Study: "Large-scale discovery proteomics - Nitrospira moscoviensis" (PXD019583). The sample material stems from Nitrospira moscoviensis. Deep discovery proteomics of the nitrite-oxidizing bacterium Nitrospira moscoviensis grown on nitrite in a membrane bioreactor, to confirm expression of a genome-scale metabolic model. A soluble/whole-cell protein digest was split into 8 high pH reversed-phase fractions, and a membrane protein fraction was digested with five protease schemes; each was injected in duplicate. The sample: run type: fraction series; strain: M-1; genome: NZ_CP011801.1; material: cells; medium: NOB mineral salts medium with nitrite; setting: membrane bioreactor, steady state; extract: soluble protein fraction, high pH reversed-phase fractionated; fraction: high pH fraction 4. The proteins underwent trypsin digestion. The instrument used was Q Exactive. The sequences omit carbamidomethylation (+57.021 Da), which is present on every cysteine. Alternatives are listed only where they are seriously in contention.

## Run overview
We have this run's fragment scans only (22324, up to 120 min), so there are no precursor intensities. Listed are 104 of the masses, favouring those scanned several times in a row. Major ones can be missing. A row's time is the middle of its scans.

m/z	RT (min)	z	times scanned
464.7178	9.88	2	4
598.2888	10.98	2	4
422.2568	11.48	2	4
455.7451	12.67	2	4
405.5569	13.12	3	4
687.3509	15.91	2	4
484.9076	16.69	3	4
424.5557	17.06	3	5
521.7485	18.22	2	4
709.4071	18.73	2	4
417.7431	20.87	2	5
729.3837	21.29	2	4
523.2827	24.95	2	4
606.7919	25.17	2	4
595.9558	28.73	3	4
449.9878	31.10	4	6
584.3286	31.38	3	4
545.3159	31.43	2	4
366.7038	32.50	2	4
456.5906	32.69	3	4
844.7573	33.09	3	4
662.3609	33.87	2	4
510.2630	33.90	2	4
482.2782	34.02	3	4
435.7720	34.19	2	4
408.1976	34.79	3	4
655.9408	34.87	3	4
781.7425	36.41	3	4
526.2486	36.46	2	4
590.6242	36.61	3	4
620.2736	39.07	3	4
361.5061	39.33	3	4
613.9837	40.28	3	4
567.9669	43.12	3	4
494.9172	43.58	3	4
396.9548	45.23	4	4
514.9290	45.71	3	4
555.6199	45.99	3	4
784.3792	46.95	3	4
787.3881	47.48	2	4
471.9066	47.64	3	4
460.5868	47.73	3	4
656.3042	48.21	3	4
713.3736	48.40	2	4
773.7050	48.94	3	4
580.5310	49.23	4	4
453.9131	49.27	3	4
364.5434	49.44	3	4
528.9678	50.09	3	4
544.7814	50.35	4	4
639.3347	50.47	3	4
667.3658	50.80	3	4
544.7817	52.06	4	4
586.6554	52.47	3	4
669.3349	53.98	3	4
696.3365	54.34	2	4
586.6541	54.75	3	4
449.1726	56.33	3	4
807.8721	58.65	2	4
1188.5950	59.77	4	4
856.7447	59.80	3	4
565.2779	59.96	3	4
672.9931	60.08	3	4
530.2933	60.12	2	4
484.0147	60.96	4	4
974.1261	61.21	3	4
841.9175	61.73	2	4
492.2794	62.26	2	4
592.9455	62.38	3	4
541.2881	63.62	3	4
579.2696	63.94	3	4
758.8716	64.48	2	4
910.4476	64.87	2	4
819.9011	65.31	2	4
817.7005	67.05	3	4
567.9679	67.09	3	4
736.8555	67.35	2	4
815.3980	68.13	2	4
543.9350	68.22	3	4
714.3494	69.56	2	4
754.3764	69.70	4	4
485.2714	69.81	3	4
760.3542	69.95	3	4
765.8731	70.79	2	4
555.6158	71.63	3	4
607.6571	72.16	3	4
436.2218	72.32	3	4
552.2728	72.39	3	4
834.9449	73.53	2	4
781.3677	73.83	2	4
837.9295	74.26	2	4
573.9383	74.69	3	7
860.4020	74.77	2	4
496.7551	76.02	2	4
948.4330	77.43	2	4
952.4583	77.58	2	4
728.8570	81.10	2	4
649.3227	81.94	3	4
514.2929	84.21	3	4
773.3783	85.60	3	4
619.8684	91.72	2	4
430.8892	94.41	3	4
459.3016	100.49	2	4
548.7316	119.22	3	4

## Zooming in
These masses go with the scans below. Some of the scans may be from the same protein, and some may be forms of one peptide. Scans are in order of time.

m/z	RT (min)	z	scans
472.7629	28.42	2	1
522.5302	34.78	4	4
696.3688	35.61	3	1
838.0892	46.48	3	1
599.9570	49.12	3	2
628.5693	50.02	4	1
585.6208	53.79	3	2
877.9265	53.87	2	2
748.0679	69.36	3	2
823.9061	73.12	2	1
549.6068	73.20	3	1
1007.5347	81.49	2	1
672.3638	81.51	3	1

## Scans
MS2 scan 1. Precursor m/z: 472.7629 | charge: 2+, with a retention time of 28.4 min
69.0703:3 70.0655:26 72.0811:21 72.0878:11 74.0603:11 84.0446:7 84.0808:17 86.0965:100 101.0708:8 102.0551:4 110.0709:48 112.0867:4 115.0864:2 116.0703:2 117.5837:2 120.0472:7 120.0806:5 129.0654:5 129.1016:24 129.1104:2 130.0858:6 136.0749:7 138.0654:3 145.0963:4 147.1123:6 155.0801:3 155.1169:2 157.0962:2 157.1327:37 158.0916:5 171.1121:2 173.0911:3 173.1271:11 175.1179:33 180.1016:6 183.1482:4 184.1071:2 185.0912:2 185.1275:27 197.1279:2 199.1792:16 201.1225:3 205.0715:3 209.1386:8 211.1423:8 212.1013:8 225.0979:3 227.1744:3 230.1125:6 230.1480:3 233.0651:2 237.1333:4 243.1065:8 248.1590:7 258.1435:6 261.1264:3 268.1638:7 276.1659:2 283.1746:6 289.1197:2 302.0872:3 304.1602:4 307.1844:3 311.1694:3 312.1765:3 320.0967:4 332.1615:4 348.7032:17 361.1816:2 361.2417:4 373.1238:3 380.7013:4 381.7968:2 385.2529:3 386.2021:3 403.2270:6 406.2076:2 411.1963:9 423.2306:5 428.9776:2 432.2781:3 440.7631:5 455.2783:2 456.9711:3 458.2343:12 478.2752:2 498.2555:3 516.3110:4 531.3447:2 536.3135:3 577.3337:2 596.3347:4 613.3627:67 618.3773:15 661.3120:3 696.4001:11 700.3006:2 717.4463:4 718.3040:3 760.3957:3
Match: ALM[Oxidation]PIVER
Posterior probability: 0.99
Protein: Protein translocase subunit SecA (secA, A0A0K2G7Q5)
Assigned peaks: 86.0965 imm. L/I, 613.3627 y5, 157.1327 a2, 175.1179 y1, 185.1275 b2, 70.0655 imm. P, 72.0811 imm. V, 348.7032 y6-CH4SO^2, 696.4001 y6-CH4SO, 211.1423 int(PI), 84.0446 imm. E-H2O, 268.1638 b3-CH4SO, 403.2270 y3, 440.7631 parent-CH4SO^2, 158.0916 y1-NH3, 304.1602 y2, 332.1615 b3, 516.3110 y4, 380.7013 y6^2, 596.3347 y5-NH3, 183.1482 int(PI-CO), 102.0551 imm. E, 112.0867 imm. R-NH3, 261.1264 int(LM[Oxidation]), 760.3957 y6, 307.1844 y5^2, 386.2021 y3-NH3

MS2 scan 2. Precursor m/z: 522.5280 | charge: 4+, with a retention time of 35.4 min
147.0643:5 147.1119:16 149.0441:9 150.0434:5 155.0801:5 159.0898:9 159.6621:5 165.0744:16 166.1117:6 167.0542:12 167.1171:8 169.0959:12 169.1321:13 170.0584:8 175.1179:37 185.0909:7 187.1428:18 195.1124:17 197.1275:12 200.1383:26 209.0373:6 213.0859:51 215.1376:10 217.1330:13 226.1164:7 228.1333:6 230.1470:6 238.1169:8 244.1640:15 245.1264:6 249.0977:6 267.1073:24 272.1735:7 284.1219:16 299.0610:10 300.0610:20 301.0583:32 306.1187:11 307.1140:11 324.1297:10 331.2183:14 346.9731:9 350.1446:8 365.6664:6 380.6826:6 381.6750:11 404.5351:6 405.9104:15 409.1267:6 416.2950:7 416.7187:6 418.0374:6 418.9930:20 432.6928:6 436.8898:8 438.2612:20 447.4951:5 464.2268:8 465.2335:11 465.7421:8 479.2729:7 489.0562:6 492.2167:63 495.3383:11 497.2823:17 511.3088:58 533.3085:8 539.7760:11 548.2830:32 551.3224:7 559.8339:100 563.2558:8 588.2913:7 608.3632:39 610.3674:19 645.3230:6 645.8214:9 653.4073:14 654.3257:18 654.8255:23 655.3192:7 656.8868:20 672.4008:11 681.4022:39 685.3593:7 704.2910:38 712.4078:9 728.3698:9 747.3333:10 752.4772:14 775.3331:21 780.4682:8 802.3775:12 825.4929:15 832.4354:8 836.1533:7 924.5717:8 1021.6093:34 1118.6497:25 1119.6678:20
Match: HEGPAPDAPPPPVISRPQPK
Posterior probability: 0.99
Protein: Protein translocase subunit SecA (secA, A0A0K2G7Q5)
Assigned peaks: 559.8339 y10^2, 492.2167 b5, 511.3088 y9^2, 608.3632 y11^2, 704.2910 b7, 1021.6093 y9, 1118.6497 y10, 267.1073 b2, 775.3331 b8, 438.2612 y12^3, 656.8868 y12^2, 284.1219 int(EGP), 147.1119 y1, 405.9104 y11^3, 244.1640 y2, 825.4929 y7, 306.1187 b3-H2O, 324.1297 b3, 747.3333 a8, 712.4078 y6, 479.2729 int(RPQP), 226.1164 int(GPA), 551.3224 y10-NH3^2, 249.0977 b2-H2O
Likely co-fragmented peptide: RPAATLAVPDHNVPTTDRR (4+, m/z 522.53): 175.1179 y1, 331.2183 y2, 497.2823 b5, 610.3674 b6, 681.4022 b7, 780.4682 b8

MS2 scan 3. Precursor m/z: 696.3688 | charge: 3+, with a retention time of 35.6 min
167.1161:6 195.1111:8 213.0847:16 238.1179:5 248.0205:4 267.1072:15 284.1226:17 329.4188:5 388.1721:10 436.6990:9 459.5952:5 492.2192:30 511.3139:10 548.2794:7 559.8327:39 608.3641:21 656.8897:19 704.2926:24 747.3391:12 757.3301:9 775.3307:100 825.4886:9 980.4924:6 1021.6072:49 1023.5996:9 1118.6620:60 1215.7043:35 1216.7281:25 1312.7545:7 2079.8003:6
Same neutral mass as scan 2, at another charge and at about the same time. The peaks in common include scan 2's b8, y7, y9, y9^2, y10, y10^2, y11^2 and y12^2.
Match: HEGPAPDAPPPPVISRPQPK
Posterior probability: 0.90
Protein: Protein translocase subunit SecA (secA, A0A0K2G7Q5)
Assigned peaks: 775.3307 b8, 1118.6620 y10, 1021.6072 y9, 559.8327 y10^2, 1215.7043 y11, 492.2192 b5, 704.2926 b7, 608.3641 y11^2, 656.8897 y12^2, 284.1226 int(EGP), 213.0847 int(PD), 267.1072 b2, 747.3391 a8, 388.1721 b8^2, 511.3139 y9^2, 436.6990 b9^2, 825.4886 y7, 757.3301 b8-H2O, 195.1111 int(PP), 1312.7545 y12, 167.1161 int(PP-CO)

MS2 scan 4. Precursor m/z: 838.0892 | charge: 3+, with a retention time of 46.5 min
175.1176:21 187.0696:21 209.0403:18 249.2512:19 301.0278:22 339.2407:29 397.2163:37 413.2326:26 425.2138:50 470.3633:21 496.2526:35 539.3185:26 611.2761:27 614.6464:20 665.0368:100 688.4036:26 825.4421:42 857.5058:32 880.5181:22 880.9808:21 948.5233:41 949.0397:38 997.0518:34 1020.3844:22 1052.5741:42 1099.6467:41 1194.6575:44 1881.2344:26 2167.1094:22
Match: AECEKDKQEVVAAGGLHILGTER as its M+2 isotope
Posterior probability: 0.60
Protein: Protein translocase subunit SecA (secA, A0A0K2G7Q5), if the peptide is right
Assigned peaks: 1194.6575 y12, 825.4421 y7, 1052.5741 y10, 413.2326 y7^2, 688.4036 y6, 175.1176 y1, 880.9808 y17-NH3^2

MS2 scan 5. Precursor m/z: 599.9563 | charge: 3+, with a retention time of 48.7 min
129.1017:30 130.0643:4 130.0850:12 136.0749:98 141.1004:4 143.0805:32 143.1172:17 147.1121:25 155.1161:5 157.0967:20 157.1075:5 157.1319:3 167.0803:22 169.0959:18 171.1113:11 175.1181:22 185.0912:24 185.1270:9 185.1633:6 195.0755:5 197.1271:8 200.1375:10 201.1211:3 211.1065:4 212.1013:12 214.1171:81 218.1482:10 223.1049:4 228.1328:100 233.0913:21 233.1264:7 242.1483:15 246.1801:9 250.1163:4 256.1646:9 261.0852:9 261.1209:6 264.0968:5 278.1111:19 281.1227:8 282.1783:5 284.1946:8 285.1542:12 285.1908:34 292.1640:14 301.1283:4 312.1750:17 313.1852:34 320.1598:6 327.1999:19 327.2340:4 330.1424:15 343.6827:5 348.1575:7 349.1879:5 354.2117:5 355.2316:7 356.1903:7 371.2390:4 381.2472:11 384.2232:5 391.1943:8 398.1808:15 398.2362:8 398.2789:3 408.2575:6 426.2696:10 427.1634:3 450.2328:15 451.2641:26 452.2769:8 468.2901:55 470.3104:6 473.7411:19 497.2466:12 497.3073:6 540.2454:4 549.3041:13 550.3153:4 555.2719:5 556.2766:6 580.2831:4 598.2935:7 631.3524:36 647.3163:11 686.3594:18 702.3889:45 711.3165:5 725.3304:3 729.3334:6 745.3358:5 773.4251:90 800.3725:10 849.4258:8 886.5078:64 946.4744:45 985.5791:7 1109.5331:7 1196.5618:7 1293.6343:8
Match: KLAGMTGTADTEAGEFAK
Posterior probability: 0.60
Protein: Protein translocase subunit SecA (secA, A0A0K2G7Q5), if the peptide is right
Assigned peaks: 946.4744 b10, 129.1017 y1-H2O, 147.1121 y1, 473.7411 b10^2, 130.0850 y1-NH3, 218.1482 y2, 1196.5618 y12, 580.2831 b12-NH3^2, 201.1211 y2-NH3

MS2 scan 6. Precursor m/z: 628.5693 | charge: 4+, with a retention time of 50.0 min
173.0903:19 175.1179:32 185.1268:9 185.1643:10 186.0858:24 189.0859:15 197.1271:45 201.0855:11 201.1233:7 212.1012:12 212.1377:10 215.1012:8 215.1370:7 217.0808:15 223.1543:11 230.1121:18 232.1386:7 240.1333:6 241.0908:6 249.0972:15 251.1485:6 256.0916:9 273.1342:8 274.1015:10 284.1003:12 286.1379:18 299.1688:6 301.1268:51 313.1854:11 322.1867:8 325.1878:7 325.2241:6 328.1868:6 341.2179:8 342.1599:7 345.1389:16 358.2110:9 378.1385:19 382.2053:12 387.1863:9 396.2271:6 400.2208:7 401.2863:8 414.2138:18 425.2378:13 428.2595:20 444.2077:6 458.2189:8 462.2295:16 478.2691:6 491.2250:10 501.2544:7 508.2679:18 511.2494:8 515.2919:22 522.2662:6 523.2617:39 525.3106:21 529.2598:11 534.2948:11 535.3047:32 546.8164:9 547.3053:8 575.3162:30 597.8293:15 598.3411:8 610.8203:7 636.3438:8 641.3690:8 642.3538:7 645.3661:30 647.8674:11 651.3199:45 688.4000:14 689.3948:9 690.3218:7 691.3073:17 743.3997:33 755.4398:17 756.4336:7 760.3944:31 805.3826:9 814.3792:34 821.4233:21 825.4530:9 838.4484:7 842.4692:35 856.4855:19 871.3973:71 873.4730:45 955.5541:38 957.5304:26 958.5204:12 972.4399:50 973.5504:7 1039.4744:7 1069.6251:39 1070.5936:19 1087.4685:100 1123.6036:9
Match: AECEKDKQEVVAAGGLHILGTER as its M+1 isotope
Posterior probability: 0.85
Protein: Protein translocase subunit SecA (secA, A0A0K2G7Q5)
Assigned peaks: 175.1179 y1, 575.3162 y5, 173.0903 a2, 462.2295 y4, 597.8293 y12^2, 688.4000 y6, 201.0855 b2, 825.4530 y7, 1123.6036 y11

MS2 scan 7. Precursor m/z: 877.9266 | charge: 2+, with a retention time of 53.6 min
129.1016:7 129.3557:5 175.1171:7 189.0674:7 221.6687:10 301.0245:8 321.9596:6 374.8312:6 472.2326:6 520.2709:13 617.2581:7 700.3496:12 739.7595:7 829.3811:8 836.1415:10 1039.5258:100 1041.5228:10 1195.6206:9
Match: LGMEEGVPIEHGMVTR
Posterior probability: 0.90
Protein: Protein translocase subunit SecA (secA, A0A0K2G7Q5)
Assigned peaks: 1039.5258 y9, 520.2709 y9^2, 700.3496 y6, 1195.6206 y11, 829.3811 y7, 617.2581 b6, 189.0674 int(GM), 175.1171 y1

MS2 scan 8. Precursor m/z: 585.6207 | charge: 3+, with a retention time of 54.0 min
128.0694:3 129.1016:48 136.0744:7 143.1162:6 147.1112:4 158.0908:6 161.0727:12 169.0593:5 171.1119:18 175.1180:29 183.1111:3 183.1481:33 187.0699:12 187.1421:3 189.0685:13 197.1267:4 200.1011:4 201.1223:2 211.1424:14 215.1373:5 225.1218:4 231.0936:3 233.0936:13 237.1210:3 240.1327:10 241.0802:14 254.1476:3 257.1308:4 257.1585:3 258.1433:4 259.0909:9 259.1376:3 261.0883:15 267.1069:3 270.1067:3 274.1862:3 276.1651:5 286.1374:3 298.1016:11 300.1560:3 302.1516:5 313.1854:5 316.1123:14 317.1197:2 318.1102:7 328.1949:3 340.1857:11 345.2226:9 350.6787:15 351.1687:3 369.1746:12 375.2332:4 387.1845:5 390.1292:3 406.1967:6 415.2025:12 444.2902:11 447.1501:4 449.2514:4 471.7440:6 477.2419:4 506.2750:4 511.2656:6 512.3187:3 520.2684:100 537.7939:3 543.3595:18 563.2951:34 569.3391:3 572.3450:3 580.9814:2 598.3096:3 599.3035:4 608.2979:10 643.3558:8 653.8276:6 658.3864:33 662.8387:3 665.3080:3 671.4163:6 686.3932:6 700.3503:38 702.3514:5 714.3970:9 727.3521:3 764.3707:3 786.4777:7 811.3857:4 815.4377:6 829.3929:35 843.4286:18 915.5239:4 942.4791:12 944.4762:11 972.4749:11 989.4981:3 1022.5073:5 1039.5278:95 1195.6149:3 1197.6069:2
Same neutral mass as scan 7, at another charge and at about the same time. The peaks in common include that scan's y1, y6, y7, y9, y9^2 and y11.
Match: LGMEEGVPIEHGMVTR
Posterior probability: 0.99
Protein: Protein translocase subunit SecA (secA, A0A0K2G7Q5)
Assigned peaks: 520.2684 y9^2, 1039.5278 y9, 700.3503 y6, 829.3929 y7, 563.2951 y5, 183.1481 int(PI-CO), 175.1180 y1, 171.1119 b2, 261.0883 int(ME), 350.6787 y6^2, 241.0802 int(EE-H2O), 211.1424 int(PI), 316.1123 int(EEG), 233.0936 int(ME-CO), 189.0685 int(GM), 161.0727 int(GM-CO), 187.0699 int(EG), 415.2025 y7^2, 942.4791 y8, 340.1857 int(PIE), 298.1016 int(EEG-H2O), 259.0909 int(EE), 318.1102 int(GME), 471.7440 y8^2, 158.0908 y1-NH3, 653.8276 y12-H2O^2, 406.1967 y7-H2O^2, 511.2656 y9-H2O^2, 143.1162 a2, 302.1516 b3, 276.1651 y2, 169.0593 int(EG-H2O), 1022.5073 y9-NH3, 477.2419 int(PIEH), 506.2750 y4, 811.3857 y7-H2O, 447.1501 int(GMEE), 197.1267 int(VP), 375.2332 y3, 1195.6149 y11, 727.3521 y13^2, 662.8387 y12^2, 286.1374 int(EGV), 665.3080 int(PIEHGM), 390.1292 int(MEE), 598.3096 y11^2, 254.1476 int(GVP), 183.1111 int(VT-H2O), 259.1376 y2-NH3, 267.1069 int(EH), 201.1223 int(VT)

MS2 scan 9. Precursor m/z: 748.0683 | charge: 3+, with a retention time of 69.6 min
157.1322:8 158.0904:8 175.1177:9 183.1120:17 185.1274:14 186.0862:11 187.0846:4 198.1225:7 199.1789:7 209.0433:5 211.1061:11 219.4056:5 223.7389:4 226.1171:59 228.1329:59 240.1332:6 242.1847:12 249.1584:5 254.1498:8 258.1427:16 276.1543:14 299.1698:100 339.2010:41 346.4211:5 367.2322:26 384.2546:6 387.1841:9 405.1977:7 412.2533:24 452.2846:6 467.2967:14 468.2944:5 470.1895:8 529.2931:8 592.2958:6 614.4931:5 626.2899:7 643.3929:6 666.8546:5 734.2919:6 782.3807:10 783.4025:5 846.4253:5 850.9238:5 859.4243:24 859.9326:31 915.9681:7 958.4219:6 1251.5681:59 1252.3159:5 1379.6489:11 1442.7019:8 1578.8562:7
Match: INAIIPQLKPEQDYTIEEK
Posterior probability: 0.99
Protein: Protein translocase subunit SecA (secA, A0A0K2G7Q5)
Assigned peaks: 299.1698 b3, 1251.5681 y10, 226.1171 int(PQ), 228.1329 b2, 339.2010 int(IPQ), 859.9326 y14^2 iso1, 859.4243 y14^2, 412.2533 b4, 258.1427 y2-H2O, 185.1274 int(AI), 276.1543 y2, 467.2967 int(PQLK), 242.1847 int(LK), 211.1061 b2-NH3, 1379.6489 y11, 186.0862 int(NA), 782.3807 y6, 387.1841 y3-H2O, 158.0904 int(NA-CO), 157.1322 int(AI-CO), 198.1225 int(PQ-CO), 915.9681 y15^2, 405.1977 y3, 626.2899 y10^2, 734.2919 int(PEQDYT), 452.2846 int(IIPQ), 850.9238 y14-NH3^2

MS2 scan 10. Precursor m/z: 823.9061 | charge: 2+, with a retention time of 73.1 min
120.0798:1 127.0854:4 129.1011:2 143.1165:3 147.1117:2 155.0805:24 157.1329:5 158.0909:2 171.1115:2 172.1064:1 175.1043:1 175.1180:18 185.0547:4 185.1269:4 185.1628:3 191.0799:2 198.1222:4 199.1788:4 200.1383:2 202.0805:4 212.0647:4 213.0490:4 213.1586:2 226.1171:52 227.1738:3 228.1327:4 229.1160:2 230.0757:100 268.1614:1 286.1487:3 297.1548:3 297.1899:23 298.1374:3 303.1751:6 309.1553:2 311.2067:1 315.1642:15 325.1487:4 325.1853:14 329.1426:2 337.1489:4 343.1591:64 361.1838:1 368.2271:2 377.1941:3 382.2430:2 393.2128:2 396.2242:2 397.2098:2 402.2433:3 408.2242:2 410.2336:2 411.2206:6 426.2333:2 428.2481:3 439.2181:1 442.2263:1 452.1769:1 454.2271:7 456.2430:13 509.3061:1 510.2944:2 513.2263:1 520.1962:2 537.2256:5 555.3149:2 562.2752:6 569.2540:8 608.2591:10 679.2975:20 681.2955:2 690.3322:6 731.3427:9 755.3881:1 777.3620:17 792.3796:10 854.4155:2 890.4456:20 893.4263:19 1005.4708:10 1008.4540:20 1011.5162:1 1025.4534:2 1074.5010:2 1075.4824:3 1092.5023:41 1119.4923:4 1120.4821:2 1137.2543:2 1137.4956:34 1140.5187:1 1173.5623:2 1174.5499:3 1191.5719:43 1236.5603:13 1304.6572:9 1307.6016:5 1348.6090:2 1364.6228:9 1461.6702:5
Match: DNLIVSDLSQCVQR
Posterior probability: 0.99
Protein: Protein translocase subunit SecA (secA, A0A0K2G7Q5)
Assigned peaks: 230.0757 b2, 343.1591 b3, 1191.5719 y10, 1092.5023 y9, 890.4456 y7, 175.1180 y1, 777.3620 y6, 315.1642 a3, 456.2430 b4, 1005.4708 y8, 1304.6572 y11, 562.2752 y4, 303.1751 y2, 690.3322 y5, 199.1788 int(LI-CO), 213.0490 b2-NH3, 202.0805 a2, 228.1327 int(NL), 325.1487 b3-H2O, 212.0647 b2-H2O, 227.1738 int(LI), 428.2481 a4, 1075.4824 y9-NH3, 286.1487 y2-NH3, 1174.5499 y10-NH3, 185.1628 int(IV-CO), 402.2433 y3, 1173.5623 y10-H2O, 229.1160 int(DL), 1074.5010 y9-H2O, 213.1586 int(IV), 158.0909 y1-NH3, 200.1383 int(NL-CO), 555.3149 b5, 439.2181 b4-NH3
Likely co-fragmented peptide: IAPGAVEDTLAACMAR (2+, m/z 823.40): 185.1269 b2, 377.1941 y3, 509.3061 b6, 537.2256 y4, 608.2591 y5, 679.2975 y6, 792.3796 y7, 854.4155 b9, 893.4263 y8, 1008.4540 y9, 1137.4956 y10, 1236.5603 y11, 1307.6016 y12, 1364.6228 y13, 1461.6702 y14

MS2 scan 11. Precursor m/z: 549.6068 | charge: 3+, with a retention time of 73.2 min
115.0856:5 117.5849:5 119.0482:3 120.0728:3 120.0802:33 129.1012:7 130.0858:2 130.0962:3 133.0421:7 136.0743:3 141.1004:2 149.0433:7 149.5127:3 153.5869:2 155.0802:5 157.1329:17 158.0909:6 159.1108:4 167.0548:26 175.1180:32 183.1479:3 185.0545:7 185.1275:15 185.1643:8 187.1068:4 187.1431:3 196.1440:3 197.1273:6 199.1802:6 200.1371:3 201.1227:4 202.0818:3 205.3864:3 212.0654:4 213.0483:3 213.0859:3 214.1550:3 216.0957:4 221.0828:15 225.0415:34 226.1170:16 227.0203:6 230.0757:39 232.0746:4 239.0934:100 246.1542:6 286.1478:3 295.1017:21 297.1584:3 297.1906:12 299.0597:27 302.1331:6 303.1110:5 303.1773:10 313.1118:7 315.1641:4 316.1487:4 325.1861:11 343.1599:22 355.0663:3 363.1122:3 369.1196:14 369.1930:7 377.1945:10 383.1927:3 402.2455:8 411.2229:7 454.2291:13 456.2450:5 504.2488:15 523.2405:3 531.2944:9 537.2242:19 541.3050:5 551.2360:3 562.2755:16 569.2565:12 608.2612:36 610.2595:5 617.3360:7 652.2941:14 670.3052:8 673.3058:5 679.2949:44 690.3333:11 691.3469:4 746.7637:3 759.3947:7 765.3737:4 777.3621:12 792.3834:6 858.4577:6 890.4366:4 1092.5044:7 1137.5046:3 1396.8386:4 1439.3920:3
Same neutral mass as scan 10, in a different charge state and at about the same time. The peaks in common include scan 10's y1, y2, y3, y4, y5, y6, y7 and y9.
Match: DNLIVSDLSQCVQR
Posterior probability: 0.99
Protein: Protein translocase subunit SecA (secA, A0A0K2G7Q5)
Assigned peaks: 230.0757 b2, 175.1180 y1, 343.1599 b3, 562.2755 y4, 777.3621 y6, 690.3333 y5, 303.1773 y2, 402.2455 y3, 1092.5044 y9, 133.0421 imm. C(cam), 302.1331 int(VSD), 158.0909 y1-NH3, 456.2450 b4, 673.3058 y5-NH3, 315.1641 a3, 316.1487 int(SDL), 212.0654 b2-H2O, 890.4366 y7, 202.0818 a2, 213.0483 b2-NH3, 286.1478 y2-NH3
Likely co-fragmented peptide: IAPGAVEDTLAACMAR (3+, m/z 549.27): 185.1275 b2, 246.1542 y2, 377.1945 y3, 537.2242 y4, 608.2612 y5, 679.2949 y6, 792.3834 y7, 1137.5046 y10

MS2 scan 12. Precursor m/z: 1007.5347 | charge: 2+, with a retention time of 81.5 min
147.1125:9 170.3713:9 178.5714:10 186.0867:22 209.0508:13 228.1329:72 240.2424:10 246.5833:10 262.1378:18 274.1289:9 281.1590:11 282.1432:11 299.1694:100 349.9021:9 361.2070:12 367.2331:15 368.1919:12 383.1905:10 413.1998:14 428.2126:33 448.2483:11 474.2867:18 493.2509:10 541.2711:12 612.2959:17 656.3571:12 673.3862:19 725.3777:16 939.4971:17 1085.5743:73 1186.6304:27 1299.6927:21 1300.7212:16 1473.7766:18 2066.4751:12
Match: INALESSLTPLSDQALVDK
Posterior probability: 0.99
Protein: Protein translocase subunit SecA (secA, A0A0K2G7Q5)
Assigned peaks: 299.1694 b3, 1085.5743 y10, 228.1329 b2, 428.2126 int(NALE), 1186.6304 y11, 186.0867 int(NA), 1299.6927 y12, 673.3862 y6, 474.2867 y4, 262.1378 y2, 1473.7766 y14, 612.2959 int(PLSDQA), 413.1998 int(PLSD), 361.2070 y3, 656.3571 y6-NH3, 282.1432 b3-NH3, 281.1590 b3-H2O, 147.1125 y1

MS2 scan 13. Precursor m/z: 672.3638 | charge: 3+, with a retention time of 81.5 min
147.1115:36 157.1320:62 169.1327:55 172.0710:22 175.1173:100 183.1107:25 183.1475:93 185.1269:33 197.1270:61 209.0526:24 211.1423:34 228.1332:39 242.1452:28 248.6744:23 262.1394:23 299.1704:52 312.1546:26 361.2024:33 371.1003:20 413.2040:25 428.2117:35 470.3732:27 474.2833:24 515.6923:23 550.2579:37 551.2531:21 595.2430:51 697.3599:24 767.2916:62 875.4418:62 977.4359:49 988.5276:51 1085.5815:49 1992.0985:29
Match: INALESSLTPLSDQALVDK as its M+1 isotope
Posterior probability: 0.90
Protein: Protein translocase subunit SecA (secA, A0A0K2G7Q5)
Assigned peaks: 875.4418 y8, 299.1704 b3, 988.5276 y9, 1085.5815 y10, 228.1332 b2, 147.1115 y1, 428.2117 int(NALE), 361.2024 y3, 413.2040 int(PLSD), 474.2833 y4, 697.3599 b7-H2O, 262.1394 y2

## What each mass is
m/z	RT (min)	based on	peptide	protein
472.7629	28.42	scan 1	ALM[Oxidation]PIVER	secA
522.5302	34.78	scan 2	HEGPAPDAPPPPVISRPQPK	secA
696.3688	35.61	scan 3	HEGPAPDAPPPPVISRPQPK	secA
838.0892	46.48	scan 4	AECEKDKQEVVAAGGLHILGTER as its M+2 isotope (uncertain)	secA, if the peptide is right
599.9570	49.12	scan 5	KLAGMTGTADTEAGEFAK (uncertain)	secA, if the peptide is right
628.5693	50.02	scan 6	AECEKDKQEVVAAGGLHILGTER as its M+1 isotope	secA
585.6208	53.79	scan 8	LGMEEGVPIEHGMVTR	secA
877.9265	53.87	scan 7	LGMEEGVPIEHGMVTR	secA
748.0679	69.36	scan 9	INAIIPQLKPEQDYTIEEK	secA
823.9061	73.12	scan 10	DNLIVSDLSQCVQR	secA
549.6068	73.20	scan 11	DNLIVSDLSQCVQR	secA
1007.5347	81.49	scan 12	INALESSLTPLSDQALVDK	secA
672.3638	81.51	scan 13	INALESSLTPLSDQALVDK as its M+1 isotope	secA

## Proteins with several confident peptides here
- Scans 1, 2, 3, 6, 7, 8, 9, 10, 11, 12 and 13: 7 peptides of Protein translocase subunit SecA (secA, A0A0K2G7Q5). These scans cover residues 20-46, 207-220, 258-276, 548-570, 619-634 and 845-864 of its 907 residues. Scans 4 and 5 may belong here too.